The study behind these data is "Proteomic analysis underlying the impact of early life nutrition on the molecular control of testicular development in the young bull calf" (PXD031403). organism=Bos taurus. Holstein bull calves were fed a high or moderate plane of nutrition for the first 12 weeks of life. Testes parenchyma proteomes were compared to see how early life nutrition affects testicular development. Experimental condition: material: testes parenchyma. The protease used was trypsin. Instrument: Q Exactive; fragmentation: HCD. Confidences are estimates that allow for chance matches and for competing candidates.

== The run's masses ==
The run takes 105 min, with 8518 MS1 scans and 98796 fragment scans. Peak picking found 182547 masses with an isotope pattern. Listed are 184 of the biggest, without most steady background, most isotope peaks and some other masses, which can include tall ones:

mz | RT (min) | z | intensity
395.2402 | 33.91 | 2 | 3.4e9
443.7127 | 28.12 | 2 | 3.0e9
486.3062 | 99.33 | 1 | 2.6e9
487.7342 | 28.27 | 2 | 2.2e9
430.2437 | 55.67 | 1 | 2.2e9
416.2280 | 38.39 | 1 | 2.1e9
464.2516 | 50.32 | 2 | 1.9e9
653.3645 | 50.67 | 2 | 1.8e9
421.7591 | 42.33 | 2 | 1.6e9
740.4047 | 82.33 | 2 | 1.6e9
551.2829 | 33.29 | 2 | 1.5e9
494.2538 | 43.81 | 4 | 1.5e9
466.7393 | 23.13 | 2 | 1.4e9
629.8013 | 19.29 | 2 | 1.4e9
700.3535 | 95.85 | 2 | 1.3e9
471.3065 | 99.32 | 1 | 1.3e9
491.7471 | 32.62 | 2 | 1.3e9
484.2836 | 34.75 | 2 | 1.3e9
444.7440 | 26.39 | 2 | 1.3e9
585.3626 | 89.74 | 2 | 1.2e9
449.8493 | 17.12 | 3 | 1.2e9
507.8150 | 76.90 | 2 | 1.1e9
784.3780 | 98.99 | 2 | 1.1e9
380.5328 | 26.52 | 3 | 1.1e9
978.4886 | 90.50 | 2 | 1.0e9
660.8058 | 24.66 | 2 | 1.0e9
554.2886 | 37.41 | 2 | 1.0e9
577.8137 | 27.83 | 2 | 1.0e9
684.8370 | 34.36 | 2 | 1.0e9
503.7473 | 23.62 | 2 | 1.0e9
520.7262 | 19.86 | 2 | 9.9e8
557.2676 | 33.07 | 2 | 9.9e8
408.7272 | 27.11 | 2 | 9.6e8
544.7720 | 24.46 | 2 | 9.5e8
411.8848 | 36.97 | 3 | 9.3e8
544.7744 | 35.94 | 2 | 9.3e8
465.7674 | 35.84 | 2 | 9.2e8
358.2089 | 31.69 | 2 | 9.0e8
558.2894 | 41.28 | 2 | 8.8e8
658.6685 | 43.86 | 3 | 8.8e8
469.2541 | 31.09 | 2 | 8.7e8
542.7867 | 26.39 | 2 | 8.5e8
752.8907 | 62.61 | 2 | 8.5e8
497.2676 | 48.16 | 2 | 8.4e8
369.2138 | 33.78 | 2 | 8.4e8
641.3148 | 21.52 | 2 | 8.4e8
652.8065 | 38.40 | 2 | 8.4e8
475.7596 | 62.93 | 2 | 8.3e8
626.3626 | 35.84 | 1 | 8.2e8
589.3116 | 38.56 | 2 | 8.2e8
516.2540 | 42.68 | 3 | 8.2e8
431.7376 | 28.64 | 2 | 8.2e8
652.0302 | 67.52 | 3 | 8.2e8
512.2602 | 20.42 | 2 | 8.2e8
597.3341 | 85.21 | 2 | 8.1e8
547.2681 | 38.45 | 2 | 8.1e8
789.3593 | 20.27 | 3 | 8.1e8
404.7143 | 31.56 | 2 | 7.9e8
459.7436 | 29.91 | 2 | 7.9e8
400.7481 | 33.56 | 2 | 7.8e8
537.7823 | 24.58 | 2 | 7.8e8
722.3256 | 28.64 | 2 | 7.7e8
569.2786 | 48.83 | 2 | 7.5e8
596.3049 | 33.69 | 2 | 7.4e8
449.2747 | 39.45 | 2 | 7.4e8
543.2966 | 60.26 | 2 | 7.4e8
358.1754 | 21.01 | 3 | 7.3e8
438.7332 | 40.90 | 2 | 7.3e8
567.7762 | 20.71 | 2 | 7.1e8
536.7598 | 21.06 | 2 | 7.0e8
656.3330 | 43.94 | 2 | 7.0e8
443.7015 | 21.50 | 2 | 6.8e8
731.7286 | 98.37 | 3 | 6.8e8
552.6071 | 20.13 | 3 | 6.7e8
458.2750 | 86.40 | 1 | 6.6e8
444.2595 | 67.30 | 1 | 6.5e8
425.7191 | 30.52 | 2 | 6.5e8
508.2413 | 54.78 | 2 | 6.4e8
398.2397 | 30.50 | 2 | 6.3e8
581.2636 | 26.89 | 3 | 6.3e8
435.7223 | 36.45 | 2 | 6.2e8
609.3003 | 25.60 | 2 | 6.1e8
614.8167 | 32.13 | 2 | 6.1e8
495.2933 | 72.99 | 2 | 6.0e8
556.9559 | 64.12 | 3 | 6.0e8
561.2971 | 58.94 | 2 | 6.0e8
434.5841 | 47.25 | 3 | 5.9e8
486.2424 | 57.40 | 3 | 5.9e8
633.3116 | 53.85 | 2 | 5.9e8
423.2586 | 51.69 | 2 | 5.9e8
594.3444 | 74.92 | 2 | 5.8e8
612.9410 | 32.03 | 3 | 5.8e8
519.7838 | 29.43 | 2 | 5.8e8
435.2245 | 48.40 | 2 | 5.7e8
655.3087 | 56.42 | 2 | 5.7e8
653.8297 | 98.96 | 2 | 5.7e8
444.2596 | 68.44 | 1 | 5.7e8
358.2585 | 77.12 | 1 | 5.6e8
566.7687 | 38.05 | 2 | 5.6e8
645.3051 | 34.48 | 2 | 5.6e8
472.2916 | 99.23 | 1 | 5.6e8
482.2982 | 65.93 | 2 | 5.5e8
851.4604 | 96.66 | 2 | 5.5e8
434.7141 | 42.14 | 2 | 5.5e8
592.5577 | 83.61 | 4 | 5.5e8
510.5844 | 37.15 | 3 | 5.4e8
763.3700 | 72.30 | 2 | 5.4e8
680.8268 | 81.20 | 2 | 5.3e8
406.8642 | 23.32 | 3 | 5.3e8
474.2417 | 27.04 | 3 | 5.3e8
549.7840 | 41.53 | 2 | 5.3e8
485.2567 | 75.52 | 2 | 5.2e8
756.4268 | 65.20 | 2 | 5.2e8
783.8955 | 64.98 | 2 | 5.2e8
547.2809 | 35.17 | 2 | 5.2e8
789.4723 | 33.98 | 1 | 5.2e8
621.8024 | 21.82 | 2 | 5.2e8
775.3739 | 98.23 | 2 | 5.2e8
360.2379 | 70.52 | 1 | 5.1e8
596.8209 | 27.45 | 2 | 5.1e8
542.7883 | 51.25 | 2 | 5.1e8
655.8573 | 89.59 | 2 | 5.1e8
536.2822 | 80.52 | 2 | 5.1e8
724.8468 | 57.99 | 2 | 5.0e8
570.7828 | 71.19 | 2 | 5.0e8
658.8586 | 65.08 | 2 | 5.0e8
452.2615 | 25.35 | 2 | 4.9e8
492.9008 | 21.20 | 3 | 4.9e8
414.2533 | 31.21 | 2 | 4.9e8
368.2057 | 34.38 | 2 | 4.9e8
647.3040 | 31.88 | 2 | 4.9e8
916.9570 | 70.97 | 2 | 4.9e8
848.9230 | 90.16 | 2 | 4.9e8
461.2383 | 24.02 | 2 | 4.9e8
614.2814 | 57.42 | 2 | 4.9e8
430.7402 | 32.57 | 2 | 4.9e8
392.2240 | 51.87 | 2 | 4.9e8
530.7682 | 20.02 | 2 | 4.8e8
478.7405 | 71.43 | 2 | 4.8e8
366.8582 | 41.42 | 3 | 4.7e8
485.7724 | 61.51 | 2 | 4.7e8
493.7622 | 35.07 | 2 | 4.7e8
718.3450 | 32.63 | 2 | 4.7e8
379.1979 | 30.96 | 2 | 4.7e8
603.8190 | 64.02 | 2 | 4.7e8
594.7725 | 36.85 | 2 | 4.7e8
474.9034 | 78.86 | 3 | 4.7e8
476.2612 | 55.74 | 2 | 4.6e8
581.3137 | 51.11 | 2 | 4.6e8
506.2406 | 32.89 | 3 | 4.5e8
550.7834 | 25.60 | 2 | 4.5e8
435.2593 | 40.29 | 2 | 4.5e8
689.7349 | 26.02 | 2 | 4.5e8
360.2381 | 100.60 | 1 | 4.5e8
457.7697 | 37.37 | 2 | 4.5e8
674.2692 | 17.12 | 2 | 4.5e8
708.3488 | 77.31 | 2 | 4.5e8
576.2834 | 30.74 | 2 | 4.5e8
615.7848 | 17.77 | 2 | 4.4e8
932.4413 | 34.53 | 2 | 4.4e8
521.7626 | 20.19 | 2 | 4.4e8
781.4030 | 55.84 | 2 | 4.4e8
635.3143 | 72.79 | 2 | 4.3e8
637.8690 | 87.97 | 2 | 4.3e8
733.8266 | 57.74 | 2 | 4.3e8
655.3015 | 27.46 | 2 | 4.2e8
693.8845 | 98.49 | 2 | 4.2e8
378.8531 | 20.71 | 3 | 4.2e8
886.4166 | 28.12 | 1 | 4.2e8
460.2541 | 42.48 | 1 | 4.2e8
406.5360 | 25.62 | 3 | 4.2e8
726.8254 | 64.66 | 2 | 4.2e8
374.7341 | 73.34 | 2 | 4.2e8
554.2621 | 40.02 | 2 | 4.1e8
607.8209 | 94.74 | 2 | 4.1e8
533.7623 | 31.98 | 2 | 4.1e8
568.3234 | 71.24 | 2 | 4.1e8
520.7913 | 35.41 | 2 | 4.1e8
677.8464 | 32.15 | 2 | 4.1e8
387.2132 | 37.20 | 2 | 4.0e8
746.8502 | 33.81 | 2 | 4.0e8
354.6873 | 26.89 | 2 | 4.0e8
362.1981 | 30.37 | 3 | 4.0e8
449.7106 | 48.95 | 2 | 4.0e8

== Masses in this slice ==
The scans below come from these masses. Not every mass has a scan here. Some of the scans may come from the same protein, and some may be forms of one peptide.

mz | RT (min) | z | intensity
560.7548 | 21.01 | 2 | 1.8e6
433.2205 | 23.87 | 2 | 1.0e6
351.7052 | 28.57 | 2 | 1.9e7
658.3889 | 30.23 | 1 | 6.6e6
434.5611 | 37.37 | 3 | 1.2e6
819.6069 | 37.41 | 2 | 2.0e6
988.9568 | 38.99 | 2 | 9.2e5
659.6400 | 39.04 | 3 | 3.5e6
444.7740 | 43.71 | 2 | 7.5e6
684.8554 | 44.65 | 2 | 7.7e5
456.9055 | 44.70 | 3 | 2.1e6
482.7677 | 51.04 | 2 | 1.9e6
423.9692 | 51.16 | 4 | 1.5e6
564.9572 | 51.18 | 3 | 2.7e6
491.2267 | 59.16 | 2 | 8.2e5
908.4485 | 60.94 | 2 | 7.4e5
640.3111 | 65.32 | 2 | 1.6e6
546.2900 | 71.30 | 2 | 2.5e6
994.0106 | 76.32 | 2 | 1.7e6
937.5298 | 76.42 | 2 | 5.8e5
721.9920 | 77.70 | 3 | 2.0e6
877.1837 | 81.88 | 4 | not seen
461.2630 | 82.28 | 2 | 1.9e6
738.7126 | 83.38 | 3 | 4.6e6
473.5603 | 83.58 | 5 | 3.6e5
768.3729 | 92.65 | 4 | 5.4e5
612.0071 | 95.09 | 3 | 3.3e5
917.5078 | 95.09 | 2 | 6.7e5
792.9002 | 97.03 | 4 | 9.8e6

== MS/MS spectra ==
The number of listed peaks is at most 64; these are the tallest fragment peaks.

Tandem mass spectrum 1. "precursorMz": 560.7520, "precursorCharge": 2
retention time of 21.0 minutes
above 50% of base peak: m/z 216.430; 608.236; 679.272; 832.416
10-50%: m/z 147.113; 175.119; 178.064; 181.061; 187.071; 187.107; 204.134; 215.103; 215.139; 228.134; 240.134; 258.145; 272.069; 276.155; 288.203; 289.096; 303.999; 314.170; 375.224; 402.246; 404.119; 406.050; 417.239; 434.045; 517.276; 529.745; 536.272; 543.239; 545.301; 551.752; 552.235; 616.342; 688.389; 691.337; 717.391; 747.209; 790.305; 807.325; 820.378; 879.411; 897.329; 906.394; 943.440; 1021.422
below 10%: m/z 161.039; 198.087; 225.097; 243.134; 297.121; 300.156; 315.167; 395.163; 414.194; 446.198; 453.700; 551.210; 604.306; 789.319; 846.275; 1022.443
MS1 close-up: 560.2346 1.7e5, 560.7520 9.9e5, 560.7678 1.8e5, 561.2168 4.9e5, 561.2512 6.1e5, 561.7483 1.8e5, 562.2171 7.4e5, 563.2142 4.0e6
Ion assignments:
mz,ion
175.119,y1
288.203,y2
417.239,y3
545.301,y4
616.342,y5
717.391,y6
832.416,y7
289.096,b2
404.119,b3
300.156,y5-NH3(2+)
943.440,y8-NH3
272.069,b2-NH3
551.752,prec-H2O(2+)
552.235,prec-NH3(2+)
Suggested sequence: C[Carbamidomethyl]QDTAQELR, 90%

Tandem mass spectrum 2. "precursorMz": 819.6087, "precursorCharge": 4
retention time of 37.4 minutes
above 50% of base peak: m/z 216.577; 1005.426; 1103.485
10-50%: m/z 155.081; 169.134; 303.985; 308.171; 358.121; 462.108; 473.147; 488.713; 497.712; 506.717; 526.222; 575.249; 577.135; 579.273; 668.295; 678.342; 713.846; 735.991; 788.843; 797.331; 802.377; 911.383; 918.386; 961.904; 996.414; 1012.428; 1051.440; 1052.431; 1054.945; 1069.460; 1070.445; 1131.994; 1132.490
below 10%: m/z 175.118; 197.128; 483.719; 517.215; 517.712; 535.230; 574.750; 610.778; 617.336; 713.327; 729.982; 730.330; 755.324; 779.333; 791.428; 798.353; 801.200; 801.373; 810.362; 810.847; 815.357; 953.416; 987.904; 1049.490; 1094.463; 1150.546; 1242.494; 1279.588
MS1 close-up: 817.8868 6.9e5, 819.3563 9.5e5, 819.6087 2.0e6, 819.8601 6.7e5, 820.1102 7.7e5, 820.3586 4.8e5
Ion assignments:
mz,ion
579.273,y6
678.342,y7
791.428,y8
1150.546,y11
1279.588,y12
788.843,y14(2+)
918.386,y17(2+)
961.904,y18(2+)
1005.426,y19(2+)
1054.945,y20(2+)
1103.485,y21(2+)
735.991,y21(3+)
1131.994,y22(2+)
308.171,b3
668.295,b7
797.331,b8
911.383,b9
1012.428,b10
506.717,b10(2+)
1069.460,b11
535.230,b11(2+)
1242.494,b24(2+)
996.414,y19-H2O(2+)
1094.463,y21-H2O(2+)
779.333,b8-H2O
497.712,b10-H2O(2+)
1051.440,b11-H2O
1052.431,b11-NH3
526.222,b11-H2O(2+)
574.750,b12-H2O(2+)
575.249,b12-NH3(2+)
155.081,internal GP
169.134,internal PV-CO
197.128,internal PV
1132.490,y22(2+)+i
Suggested sequence: GLHSEGSENTGPVSSGSDC[Carbamidomethyl]HETEELVGSNSSK as its M+1 isotope, 99%

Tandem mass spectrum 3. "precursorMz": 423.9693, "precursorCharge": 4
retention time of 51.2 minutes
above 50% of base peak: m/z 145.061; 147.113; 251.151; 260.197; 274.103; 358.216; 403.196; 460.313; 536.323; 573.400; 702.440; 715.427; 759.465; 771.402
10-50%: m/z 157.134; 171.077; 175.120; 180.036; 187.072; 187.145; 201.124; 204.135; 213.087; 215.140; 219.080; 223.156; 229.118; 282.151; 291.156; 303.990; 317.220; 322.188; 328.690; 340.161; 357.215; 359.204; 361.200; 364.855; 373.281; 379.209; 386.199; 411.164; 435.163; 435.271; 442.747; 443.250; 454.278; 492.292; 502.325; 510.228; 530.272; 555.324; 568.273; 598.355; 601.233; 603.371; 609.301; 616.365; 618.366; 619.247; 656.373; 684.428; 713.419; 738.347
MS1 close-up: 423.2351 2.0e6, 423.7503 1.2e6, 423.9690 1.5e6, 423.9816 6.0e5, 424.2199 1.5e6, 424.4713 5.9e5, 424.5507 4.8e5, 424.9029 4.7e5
Ion assignments:
mz,ion
147.113,y1
204.135,y2
317.220,y3
454.278,y4
555.324,y5
656.373,y6
328.690,y6(2+)
771.402,y7
386.199,y7(2+)
442.747,y8(2+)
274.103,b3
411.164,b4
510.228,b5
609.301,b6
738.347,b7
145.061,a2
340.161,internal TTH
443.250,y8(2+)+i
Suggested sequence: DGTHVVEALDTTHIGK, 99%

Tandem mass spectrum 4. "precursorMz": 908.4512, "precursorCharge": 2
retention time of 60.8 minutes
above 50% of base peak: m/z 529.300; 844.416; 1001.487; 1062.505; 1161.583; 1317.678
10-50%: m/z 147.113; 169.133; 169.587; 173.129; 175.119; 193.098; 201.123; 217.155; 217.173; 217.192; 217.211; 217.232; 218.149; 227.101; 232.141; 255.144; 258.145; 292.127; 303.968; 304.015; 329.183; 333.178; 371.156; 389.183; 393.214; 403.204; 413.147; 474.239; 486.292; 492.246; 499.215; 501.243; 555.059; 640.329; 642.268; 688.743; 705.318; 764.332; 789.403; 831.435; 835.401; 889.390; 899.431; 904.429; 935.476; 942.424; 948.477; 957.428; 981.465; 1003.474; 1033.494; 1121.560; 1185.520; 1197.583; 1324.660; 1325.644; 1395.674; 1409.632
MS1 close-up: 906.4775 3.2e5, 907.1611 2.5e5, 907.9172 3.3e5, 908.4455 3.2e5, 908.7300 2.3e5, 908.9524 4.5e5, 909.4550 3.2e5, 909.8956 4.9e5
Ion assignments:
mz,ion
147.113,y1
218.149,y2
333.178,y3
529.300,y5
948.477,y8
1062.505,y9
1161.583,y10
1324.660,y11
1395.674,y12
201.123,b2
258.145,b3
492.246,b5
640.329,y6-NH3
403.204,b4-H2O
474.239,b5-H2O
173.129,a2
899.431,prec-H2O(2+)
292.127,internal GYA
Suggested sequence: SLGYAYVNYQQPVDAK, 99%

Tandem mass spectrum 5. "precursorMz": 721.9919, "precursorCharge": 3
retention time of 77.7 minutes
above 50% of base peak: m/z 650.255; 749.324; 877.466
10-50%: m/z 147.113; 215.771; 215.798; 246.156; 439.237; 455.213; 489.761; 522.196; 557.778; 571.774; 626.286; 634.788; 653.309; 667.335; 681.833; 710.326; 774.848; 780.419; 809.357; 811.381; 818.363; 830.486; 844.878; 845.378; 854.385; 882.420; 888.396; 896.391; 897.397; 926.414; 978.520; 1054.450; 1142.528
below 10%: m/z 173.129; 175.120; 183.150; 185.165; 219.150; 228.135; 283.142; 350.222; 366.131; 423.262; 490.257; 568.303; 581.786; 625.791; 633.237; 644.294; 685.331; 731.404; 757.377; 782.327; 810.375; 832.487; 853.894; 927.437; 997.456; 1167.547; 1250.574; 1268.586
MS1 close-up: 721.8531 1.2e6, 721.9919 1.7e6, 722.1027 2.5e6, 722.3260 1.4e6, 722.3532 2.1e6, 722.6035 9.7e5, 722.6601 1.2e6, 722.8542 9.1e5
Ion assignments:
mz,ion
175.120,y1
246.156,y2
650.255,y5
749.324,y6
896.391,y7
997.456,y8
1054.450,y9
283.142,b3
811.381,b7
926.414,b8
1167.547,b11
1268.586,b12
634.788,b12(2+)
633.237,y5-NH3
1250.574,b12-H2O
625.791,b12-H2O(2+)
626.286,b12-NH3(2+)
897.397,y7+i
Suggested sequence: GPQLFHMDPSGTFVQ[Deamidated]C[Carbamidomethyl]DAR, 35%

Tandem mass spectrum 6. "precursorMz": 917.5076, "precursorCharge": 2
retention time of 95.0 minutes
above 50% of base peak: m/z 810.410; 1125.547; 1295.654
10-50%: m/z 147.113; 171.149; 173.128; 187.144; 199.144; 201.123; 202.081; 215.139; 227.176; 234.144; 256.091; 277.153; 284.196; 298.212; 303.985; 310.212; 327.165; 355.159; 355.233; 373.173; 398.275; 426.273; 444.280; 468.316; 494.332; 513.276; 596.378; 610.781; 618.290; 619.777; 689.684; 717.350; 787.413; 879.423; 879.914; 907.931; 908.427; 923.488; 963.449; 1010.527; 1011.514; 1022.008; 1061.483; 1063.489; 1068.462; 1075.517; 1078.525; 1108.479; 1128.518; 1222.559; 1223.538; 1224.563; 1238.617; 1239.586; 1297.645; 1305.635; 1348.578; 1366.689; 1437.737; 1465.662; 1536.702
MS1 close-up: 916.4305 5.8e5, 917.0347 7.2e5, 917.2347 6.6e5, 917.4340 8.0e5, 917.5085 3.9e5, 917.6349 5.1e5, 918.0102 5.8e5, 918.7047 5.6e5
Ion assignments:
mz,ion
513.276,y5
810.410,y8
923.488,y9
1010.527,y10
1125.547,y11
1238.617,y12
1295.654,y13
1366.689,y14
1437.737,y15
284.196,b3
468.316,b5
596.378,b7
298.212,internal LLA
355.233,internal GLLA
373.173,internal GLDS
Suggested sequence: LGLLAAGLDSLPAESPGPR, 99%

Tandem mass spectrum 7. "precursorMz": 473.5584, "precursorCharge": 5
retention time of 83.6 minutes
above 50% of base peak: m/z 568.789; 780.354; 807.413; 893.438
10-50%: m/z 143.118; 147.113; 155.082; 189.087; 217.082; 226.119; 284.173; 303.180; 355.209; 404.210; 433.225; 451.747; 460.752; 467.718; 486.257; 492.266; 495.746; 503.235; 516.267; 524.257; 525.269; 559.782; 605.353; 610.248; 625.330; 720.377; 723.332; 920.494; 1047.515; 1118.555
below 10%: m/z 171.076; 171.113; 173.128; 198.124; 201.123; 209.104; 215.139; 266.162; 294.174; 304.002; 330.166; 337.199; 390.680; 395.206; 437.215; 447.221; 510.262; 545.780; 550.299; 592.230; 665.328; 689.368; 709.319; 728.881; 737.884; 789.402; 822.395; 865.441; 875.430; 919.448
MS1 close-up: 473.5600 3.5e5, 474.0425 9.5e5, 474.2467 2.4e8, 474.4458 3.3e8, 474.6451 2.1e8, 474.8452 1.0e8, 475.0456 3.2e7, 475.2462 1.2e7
Ion assignments: no assignments
Suggested sequence: not identified

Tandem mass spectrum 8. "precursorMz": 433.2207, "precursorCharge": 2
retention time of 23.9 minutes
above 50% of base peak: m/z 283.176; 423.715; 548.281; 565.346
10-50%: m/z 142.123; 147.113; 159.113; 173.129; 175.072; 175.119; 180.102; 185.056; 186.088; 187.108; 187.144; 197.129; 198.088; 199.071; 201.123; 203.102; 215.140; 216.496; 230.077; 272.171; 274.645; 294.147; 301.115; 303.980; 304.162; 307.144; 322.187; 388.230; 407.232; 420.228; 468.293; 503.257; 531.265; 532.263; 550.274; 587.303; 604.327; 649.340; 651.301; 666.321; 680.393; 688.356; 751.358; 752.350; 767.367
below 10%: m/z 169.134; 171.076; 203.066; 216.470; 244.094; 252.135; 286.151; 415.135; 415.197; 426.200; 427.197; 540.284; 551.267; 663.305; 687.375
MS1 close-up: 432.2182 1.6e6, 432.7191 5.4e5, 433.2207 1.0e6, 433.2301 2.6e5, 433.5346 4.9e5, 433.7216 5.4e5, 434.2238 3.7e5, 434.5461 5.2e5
Ion assignments:
mz,ion
147.113,y1
294.147,y2
407.232,y3
651.301,y5
752.350,y6
215.140,b2
587.303,y5-CH4SO
688.356,y6-CH4SO
197.129,b2-H2O
187.144,a2
Suggested sequence: LTEDIM[Oxidation]K, 99%

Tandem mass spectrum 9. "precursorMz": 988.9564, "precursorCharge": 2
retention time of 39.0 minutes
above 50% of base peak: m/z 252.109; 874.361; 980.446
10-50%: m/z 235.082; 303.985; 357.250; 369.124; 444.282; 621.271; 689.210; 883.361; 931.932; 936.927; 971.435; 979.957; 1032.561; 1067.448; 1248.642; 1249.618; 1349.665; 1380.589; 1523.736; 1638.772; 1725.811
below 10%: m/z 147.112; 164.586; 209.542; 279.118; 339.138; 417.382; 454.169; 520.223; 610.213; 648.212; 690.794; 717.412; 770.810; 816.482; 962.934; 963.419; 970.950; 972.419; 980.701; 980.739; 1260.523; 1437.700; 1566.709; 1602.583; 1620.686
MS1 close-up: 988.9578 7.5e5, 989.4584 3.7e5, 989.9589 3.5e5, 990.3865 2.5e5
Ion assignments:
mz,ion
147.112,y1
357.250,y3
444.282,y4
717.412,y7
816.482,y8
1032.561,y10
1248.642,y12
1349.665,y13
1523.736,y15
1638.772,y16
1725.811,y17
931.932,y18(2+)
252.109,b2
339.138,b3
454.169,b4
1620.686,b16
235.082,b2-NH3
610.213,b6-H2O
979.957,prec-H2O(2+)
980.446,prec-NH3(2+)
Suggested sequence: NHSDSSTSESEVSSVSPIK, 99%

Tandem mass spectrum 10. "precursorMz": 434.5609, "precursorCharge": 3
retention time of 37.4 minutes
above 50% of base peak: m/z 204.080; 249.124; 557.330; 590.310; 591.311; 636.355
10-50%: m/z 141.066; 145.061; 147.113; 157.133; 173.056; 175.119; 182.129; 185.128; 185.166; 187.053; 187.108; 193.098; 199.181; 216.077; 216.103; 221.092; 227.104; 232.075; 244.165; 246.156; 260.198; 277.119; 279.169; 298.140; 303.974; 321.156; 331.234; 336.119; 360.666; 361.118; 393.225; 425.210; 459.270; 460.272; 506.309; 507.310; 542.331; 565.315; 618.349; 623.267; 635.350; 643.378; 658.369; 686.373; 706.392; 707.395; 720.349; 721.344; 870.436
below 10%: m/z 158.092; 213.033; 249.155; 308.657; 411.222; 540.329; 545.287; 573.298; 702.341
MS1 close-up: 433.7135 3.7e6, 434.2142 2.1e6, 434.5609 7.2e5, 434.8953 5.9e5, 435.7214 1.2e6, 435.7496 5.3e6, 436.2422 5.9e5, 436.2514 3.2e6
Ion assignments:
mz,ion
147.113,y1
260.198,y2
331.234,y3
460.272,y4
557.330,y5
279.169,y5(2+)
565.315,y10(2+)
173.056,b2
145.061,a2
Suggested sequence: GDSDRLTPEALK, 99%
Apparently also in the isolation window: C[Carbamidomethyl]AEIFAR [z=2] - y1 175.119, b2 232.075, y2 246.156, b3 361.118, y3 393.225, y4 506.309, y5 635.350, y6 706.392

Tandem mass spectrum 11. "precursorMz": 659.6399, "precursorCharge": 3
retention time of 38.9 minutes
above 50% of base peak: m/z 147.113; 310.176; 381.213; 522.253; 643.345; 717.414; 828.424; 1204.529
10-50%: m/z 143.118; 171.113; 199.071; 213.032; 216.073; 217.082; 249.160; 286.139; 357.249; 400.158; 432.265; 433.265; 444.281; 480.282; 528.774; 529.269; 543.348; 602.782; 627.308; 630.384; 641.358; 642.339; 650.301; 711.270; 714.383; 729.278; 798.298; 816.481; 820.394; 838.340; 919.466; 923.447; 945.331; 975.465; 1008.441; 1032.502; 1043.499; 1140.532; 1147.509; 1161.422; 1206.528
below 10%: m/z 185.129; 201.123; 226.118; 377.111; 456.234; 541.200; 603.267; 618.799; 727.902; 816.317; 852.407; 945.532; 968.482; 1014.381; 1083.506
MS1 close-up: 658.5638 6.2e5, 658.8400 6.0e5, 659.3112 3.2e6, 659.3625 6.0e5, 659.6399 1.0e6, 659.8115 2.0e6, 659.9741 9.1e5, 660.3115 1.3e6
Same neutral mass as scan 9, in a different charge state and at about the same time. The peaks in common include that scan's y1, y3, y4, y7 and y8.
Ion assignments:
mz,ion
147.113,y1
357.249,y3
444.281,y4
543.348,y5
630.384,y6
717.414,y7
816.481,y8
945.532,y9
541.200,b5
729.278,b7
816.317,b8
1161.422,b11
711.270,b7-H2O
798.298,b8-H2O
1014.381,b10-H2O
Suggested sequence: NHSDSSTSESEVSSVSPIK, 99%
Apparently also in the isolation window: IGDGM[Oxidation]NAYVAYK [z=2] - b2 171.113, b3 286.139, y2 310.176, y3 381.213, y4 480.282, y5 643.345, y6 714.383, y7 828.424, b8 838.340, y8 975.465, b10 1008.441, y10 1147.509, y11 1204.529

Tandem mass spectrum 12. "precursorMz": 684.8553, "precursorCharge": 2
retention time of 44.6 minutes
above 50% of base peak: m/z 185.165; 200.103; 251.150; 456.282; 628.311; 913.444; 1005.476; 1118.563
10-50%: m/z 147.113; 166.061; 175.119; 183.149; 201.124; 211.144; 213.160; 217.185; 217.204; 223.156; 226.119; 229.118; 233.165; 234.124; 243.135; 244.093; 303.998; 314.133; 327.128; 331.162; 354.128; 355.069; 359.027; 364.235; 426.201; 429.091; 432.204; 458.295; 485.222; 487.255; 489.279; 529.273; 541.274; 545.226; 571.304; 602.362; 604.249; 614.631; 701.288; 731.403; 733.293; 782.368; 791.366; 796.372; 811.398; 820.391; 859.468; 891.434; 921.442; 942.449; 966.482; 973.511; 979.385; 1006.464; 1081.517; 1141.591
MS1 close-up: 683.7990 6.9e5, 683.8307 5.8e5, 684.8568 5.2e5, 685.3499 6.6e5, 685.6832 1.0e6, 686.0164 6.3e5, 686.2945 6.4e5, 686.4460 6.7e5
Ion assignments:
mz,ion
175.119,y1
529.273,y5
891.434,y8
1005.476,y9
1118.563,y10
628.311,y11(2+)
251.150,b2
364.235,b3
223.156,a2
Suggested sequence: IHLNSQFPGAER, 99%

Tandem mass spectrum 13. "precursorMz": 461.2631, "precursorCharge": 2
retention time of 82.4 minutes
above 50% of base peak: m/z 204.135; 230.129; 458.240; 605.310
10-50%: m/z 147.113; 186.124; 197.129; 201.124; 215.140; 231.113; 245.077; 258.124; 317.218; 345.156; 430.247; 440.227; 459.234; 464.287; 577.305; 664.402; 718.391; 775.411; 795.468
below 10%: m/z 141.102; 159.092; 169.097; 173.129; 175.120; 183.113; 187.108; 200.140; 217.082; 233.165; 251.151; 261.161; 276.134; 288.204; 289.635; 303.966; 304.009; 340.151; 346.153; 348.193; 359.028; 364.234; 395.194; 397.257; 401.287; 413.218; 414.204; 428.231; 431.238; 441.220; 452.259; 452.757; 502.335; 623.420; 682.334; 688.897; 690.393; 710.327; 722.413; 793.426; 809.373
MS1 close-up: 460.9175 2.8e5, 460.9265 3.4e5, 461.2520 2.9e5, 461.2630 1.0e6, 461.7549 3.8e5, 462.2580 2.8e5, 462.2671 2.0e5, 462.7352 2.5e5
Ion assignments: no assignments
Suggested sequence: no confident match

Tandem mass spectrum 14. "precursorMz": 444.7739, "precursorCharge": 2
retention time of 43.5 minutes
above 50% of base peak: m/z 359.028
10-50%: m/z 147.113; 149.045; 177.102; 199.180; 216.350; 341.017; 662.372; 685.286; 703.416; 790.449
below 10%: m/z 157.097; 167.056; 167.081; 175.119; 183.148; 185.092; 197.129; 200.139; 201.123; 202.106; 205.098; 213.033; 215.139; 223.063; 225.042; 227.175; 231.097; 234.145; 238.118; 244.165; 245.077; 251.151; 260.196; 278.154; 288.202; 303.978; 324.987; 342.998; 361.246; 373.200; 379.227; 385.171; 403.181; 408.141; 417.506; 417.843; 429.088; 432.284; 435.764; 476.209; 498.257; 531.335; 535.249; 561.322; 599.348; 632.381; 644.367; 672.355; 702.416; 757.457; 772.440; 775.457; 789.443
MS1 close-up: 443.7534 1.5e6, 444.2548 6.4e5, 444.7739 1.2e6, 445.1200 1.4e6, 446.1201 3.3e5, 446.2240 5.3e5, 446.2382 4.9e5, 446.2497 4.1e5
Ion assignments:
mz,ion
147.113,y1
260.196,y2
361.246,y3
432.284,y4
561.322,y5
662.372,y6
775.457,y7
227.175,b2
644.367,y6-H2O
379.227,y7-H2O(2+)
199.180,a2
435.764,prec-H2O(2+)
403.181,internal TEAT
Suggested sequence: LLTEATLK, 99%

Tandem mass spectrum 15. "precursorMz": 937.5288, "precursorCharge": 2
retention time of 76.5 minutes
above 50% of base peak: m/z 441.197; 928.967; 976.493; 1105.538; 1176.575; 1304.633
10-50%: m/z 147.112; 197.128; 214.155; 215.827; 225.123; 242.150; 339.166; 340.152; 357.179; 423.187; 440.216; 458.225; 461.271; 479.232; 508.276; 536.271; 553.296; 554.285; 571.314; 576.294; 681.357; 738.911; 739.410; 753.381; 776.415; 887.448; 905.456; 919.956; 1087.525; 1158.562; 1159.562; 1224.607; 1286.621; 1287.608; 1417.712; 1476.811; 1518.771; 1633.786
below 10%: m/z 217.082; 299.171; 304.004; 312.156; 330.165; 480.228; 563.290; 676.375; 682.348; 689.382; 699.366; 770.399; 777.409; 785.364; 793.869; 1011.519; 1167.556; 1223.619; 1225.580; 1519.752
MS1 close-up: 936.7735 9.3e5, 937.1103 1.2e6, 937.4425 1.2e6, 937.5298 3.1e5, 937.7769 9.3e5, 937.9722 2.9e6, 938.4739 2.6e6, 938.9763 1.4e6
Ion assignments:
mz,ion
147.112,y1
1011.519,y10
1476.811,y15
738.911,y15(2+)
739.410,y15(2+)+i
Suggested sequence: VAGGLPGVLVHTDAAQALGK, 60%
Apparently also in the isolation window: QLDTLQAEAESLDNTVK [z=2] - b2 242.150, b3 357.179, b4 458.225, y4 461.271, y5 576.294, y6 689.382, b6 699.366, b7 770.399, y7 776.415, y8 905.456, y9 976.493, y10 1105.538, y11 1176.575, y12 1304.633, y13 1417.712, y14 1518.771, y15 1633.786

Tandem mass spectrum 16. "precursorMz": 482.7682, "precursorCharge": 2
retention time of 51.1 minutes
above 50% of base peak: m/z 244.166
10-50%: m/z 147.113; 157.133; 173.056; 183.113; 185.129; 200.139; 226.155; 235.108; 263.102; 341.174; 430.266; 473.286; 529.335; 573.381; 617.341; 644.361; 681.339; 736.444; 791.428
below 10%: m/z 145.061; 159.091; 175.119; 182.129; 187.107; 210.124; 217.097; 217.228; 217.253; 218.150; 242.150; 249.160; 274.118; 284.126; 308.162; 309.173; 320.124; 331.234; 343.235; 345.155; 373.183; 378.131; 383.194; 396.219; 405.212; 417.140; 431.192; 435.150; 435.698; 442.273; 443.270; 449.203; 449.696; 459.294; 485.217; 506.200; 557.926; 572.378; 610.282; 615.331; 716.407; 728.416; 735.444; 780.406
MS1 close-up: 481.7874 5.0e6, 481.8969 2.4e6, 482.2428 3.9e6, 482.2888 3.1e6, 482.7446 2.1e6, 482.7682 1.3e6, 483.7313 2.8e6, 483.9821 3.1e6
Ion assignments:
mz,ion
175.119,y1
681.339,y5
341.174,y5(2+)
780.406,y6
185.129,b2
617.341,y5-CH4SO
309.173,y5-CH4SO(2+)
716.407,y6-CH4SO
157.133,a2
Suggested sequence: ALVPM[Oxidation]YVR, 90%
Apparently also in the isolation window: GDFDVSVPK [z=2] - y1 147.113, b2 173.056, y2 244.166, b3 320.124, y3 343.235, y4 430.266, b4 435.150, y5 529.335, y6 644.361, y7 791.428

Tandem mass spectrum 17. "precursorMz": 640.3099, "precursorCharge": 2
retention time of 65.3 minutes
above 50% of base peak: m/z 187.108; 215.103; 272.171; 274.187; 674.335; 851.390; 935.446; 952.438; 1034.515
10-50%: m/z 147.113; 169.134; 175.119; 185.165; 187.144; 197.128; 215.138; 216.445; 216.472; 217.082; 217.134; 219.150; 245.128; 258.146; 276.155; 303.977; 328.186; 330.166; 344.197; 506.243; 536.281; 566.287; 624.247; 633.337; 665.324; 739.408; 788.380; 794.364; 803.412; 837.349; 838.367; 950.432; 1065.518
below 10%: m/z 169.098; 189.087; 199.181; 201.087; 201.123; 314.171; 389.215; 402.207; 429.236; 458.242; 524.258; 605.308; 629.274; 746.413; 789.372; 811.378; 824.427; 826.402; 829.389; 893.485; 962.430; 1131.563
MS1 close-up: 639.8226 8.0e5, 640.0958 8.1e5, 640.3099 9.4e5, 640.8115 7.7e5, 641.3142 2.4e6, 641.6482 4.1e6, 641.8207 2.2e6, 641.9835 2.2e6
Ion assignments:
mz,ion
175.119,y1
274.187,y2
389.215,y3
536.281,y4
665.324,y5
794.364,y6
851.390,y7
952.438,y8
1065.518,y9
215.103,b2
328.186,b3
429.236,b4
524.258,y9-H2O(2+)
187.108,a2
Suggested sequence: DVLTGEEFDVR, 99%
Apparently also in the isolation window: FPVFNPATEEK [z=2] - y1 147.113, b2 245.128, y2 276.155, b3 344.197, y4 506.243, b5 605.308, y6 674.335, y7 788.380, y8 935.446, y9 1034.515, y10 1131.563

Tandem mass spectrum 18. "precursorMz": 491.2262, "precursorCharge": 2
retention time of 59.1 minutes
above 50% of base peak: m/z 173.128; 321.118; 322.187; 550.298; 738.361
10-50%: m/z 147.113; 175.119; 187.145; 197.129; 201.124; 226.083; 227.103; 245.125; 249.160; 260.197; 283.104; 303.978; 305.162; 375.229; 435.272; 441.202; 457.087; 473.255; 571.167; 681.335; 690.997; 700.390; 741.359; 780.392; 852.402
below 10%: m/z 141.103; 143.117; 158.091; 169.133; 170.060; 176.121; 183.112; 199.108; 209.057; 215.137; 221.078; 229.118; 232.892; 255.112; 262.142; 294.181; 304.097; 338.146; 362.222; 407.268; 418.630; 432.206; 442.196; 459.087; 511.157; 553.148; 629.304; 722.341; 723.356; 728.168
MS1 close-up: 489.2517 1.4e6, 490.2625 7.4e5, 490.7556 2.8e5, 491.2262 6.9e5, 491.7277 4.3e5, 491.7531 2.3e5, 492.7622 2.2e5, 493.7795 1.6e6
Ion assignments:
mz,ion
175.119,y1
322.187,y2
435.272,y3
550.298,y4
681.335,y5
738.361,y6
852.402,y7
158.091,y1-NH3
305.162,y2-NH3
226.083,b2-H2O
283.104,b3-H2O
304.097,internal GMD
176.121,y1+i
Suggested sequence: ENGMDIFR, 99%

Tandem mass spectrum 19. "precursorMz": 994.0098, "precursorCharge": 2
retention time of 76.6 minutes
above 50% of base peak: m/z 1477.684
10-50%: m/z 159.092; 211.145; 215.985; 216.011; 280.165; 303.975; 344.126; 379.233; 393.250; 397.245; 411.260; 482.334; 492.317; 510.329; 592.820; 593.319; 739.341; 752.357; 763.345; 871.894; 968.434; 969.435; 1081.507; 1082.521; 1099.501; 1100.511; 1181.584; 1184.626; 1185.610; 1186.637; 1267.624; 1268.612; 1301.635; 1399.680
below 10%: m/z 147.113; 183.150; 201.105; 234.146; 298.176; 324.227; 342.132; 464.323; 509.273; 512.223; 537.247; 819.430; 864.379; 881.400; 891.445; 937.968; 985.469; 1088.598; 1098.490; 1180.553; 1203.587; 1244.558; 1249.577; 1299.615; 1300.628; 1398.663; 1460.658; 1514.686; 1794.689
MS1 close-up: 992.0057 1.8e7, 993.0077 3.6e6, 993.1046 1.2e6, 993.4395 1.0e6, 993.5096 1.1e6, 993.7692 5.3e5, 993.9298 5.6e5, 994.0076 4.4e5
Ion assignments:
mz,ion
147.113,y1
234.146,y2
537.247,y5
763.345,y7
1249.577,y12
1477.684,y14
739.341,y14(2+)
211.145,b2
324.227,b3
411.260,b4
510.329,b5
1460.658,y14-NH3
393.250,b4-H2O
492.317,b5-H2O
183.150,a2
482.334,a5
280.165,internal PLS-H2O
298.176,internal PLS
397.245,internal PLSV
Suggested sequence: IPLSVPMTTNGLPESTDSK, 99%

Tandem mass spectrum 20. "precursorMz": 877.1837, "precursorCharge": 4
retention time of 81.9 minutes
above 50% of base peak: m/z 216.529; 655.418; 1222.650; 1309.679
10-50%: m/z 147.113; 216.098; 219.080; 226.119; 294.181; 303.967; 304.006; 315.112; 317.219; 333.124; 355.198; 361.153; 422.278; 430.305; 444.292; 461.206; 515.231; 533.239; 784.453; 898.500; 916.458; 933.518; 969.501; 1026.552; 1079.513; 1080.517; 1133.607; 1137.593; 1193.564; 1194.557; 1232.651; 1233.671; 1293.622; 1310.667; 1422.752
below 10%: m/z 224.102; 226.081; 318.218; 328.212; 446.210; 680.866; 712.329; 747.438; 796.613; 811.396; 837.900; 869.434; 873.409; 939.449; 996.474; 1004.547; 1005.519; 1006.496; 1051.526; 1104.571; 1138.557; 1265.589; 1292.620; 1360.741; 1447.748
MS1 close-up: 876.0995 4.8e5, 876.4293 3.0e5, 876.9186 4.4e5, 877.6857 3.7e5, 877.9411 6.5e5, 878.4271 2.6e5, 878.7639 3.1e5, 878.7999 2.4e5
Ion assignments:
mz,ion
147.113,y1
317.219,y3
430.305,y4
655.418,y6
328.212,y6(2+)
784.453,y7
898.500,y8
1026.552,y9
422.278,b4
747.438,b7
933.518,b8
1004.547,b9
1133.607,b10
1232.651,b11
1360.741,b12
680.866,b12(2+)
1447.748,b13
996.474,b18(2+)
1137.593,y10-NH3
294.181,internal PPV
712.329,internal PLDWAE
Suggested sequence: KPPVPLDWAEVQSQGEETSASDQQNEPQLGLK, 99%

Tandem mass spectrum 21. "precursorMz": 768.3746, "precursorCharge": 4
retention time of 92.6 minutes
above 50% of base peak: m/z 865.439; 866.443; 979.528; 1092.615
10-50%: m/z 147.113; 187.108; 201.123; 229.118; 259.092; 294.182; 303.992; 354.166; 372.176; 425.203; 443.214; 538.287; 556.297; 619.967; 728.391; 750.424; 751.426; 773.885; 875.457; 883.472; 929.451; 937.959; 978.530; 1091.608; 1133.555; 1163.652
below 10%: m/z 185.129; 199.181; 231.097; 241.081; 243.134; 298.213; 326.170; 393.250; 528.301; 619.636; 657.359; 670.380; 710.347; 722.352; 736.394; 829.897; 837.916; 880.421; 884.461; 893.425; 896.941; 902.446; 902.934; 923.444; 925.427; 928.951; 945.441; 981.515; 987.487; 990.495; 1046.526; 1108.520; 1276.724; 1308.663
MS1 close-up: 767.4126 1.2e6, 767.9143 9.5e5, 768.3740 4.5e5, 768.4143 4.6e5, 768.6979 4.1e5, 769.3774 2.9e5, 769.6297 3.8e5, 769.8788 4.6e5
Ion assignments:
mz,ion
147.113,y1
751.426,y6
773.885,y14(2+)
837.916,y15(2+)
902.446,y16(2+)
937.959,y17(2+)
987.487,y18(2+)
893.425,y16-H2O(2+)
928.951,y17-H2O(2+)
929.451,y17-NH3(2+)
187.108,a2
Suggested sequence: DVQNTFYDIVAEQGAMEHAQAVDYVKK as its M+1 isotope, 90%

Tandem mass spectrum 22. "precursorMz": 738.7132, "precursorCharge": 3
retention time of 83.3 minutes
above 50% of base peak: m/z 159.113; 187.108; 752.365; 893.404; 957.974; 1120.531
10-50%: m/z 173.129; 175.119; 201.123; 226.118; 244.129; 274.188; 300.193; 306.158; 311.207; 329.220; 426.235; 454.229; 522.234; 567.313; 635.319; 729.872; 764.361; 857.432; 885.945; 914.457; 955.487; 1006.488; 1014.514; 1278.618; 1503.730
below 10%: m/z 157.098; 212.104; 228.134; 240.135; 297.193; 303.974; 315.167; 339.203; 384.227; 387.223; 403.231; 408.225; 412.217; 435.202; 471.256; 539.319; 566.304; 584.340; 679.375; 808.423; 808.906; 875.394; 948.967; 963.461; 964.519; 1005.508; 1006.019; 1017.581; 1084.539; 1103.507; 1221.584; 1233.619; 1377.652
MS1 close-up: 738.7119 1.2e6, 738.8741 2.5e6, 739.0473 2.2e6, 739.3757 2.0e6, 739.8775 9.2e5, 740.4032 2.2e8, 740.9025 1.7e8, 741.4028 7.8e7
Ion assignments:
mz,ion
175.119,y1
274.188,y2
403.231,y3
679.375,y5
808.423,y6
955.487,y7
1084.539,y8
1221.584,y9
1278.618,y10
1503.730,y12
752.365,y12(2+)
808.906,y13(2+)
857.432,y14(2+)
885.945,y15(2+)
914.457,y16(2+)
957.974,y17(2+)
1014.514,y18(2+)
187.108,b2
300.193,b3
387.223,b4
948.967,y17-H2O(2+)
1005.508,y18-H2O(2+)
426.235,b5-H2O
159.113,a2
173.129,internal LS-CO
201.123,internal LS
212.104,internal GGP
226.118,internal PQ
315.167,internal LSGG
339.203,internal LPQ
Suggested sequence: SVLSGGPLPQGHEFELYEVR, 99%

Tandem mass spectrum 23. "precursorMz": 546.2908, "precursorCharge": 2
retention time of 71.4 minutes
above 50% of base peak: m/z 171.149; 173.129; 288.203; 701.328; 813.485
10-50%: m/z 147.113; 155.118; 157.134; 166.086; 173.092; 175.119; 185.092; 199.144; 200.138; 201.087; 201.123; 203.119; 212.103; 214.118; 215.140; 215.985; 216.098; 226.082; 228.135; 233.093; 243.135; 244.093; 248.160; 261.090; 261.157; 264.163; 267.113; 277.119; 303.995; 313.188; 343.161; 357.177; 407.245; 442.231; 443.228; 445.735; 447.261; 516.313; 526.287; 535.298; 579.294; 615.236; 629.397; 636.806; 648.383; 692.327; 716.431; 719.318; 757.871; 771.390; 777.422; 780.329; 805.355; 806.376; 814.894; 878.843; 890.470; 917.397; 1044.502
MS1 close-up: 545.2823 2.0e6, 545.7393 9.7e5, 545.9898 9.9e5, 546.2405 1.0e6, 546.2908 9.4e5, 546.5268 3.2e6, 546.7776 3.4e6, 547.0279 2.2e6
Ion assignments:
mz,ion
175.119,y1
288.203,y2
516.313,y4
629.397,y5
716.431,y6
813.485,y7
407.245,y7(2+)
261.090,b2-H2O
Suggested sequence: YDPSLLDIR, 99%

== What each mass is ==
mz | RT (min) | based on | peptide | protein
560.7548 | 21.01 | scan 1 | C[Carbamidomethyl]QDTAQELR | EMILIN3
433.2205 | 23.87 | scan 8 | LTEDIM[Oxidation]K | IRF1
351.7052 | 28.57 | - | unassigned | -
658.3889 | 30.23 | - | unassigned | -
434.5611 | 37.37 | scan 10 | GDSDRLTPEALK | ARPIN
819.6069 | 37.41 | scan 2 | GLHSEGSENTGPVSSGSDC[Carbamidomethyl]HETEELVGSNSSK as its M+1 isotope | PPP4R2
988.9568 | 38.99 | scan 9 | NHSDSSTSESEVSSVSPIK | PPP4R2
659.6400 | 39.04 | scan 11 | NHSDSSTSESEVSSVSPIK | PPP4R2
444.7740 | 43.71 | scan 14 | LLTEATLK | FARSA
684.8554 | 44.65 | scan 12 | IHLNSQFPGAER | SCLY
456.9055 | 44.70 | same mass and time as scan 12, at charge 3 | IHLNSQFPGAER | SCLY
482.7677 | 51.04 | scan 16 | ALVPM[Oxidation]YVR | POR
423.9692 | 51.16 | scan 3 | DGTHVVEALDTTHIGK | F13A1
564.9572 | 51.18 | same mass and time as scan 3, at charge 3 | DGTHVVEALDTTHIGK | F13A1
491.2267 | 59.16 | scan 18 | ENGMDIFR | PC
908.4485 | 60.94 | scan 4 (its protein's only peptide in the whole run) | SLGYAYVNYQQPVDAK | RRM domain-containing protein (A0AAA9SS33) (rests on one peptide)
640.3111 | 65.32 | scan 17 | DVLTGEEFDVR | GPD2
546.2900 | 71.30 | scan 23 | YDPSLLDIR | CA8
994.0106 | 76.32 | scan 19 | IPLSVPMTTNGLPESTDSK | PPP4R2
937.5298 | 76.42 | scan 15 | VAGGLPGVLVHTDAAQALGK (uncertain) | SCLY, if the peptide is right
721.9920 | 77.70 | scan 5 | GPQLFHMDPSGTFVQ[Deamidated]C[Carbamidomethyl]DAR (only a guess) | PSMA5, if the peptide is right
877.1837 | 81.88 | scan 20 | KPPVPLDWAEVQSQGEETSASDQQNEPQLGLK | UBA2
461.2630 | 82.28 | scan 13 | unassigned | -
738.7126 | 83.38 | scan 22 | SVLSGGPLPQGHEFELYEVR | CA8
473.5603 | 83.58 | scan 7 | unassigned | -
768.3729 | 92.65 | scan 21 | DVQNTFYDIVAEQGAMEHAQAVDYVKK as its M+1 isotope | POR
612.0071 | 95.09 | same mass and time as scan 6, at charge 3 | LGLLAAGLDSLPAESPGPR | EMILIN3
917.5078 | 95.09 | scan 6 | LGLLAAGLDSLPAESPGPR | EMILIN3
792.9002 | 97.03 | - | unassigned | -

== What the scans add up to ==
- Scans 1 and 6: 2 peptides of Elastin microfibril interfacer 3 (EMILIN3, F1N2E4). These scans cover residues 799-807 and 827-845 of its 890 residues.
- Scans 2, 9, 11 and 19: 3 peptides of Protein phosphatase 4 regulatory subunit 2 (PPP4R2, F1N3Z8). These scans cover residues 217-235, 244-262 and 390-421 of its 447 residues.
- Scans 16 and 21: 2 peptides of NADPH--cytochrome P450 reductase (POR, Q3SYT8). These scans cover residues 507-514 and 639-665 of its 678 residues.
- Scans 22 and 23: 2 peptides of Carbonic anhydrase-related protein (CA8, A4IFV2). These scans cover residues 61-69 and 97-116 of its 290 residues.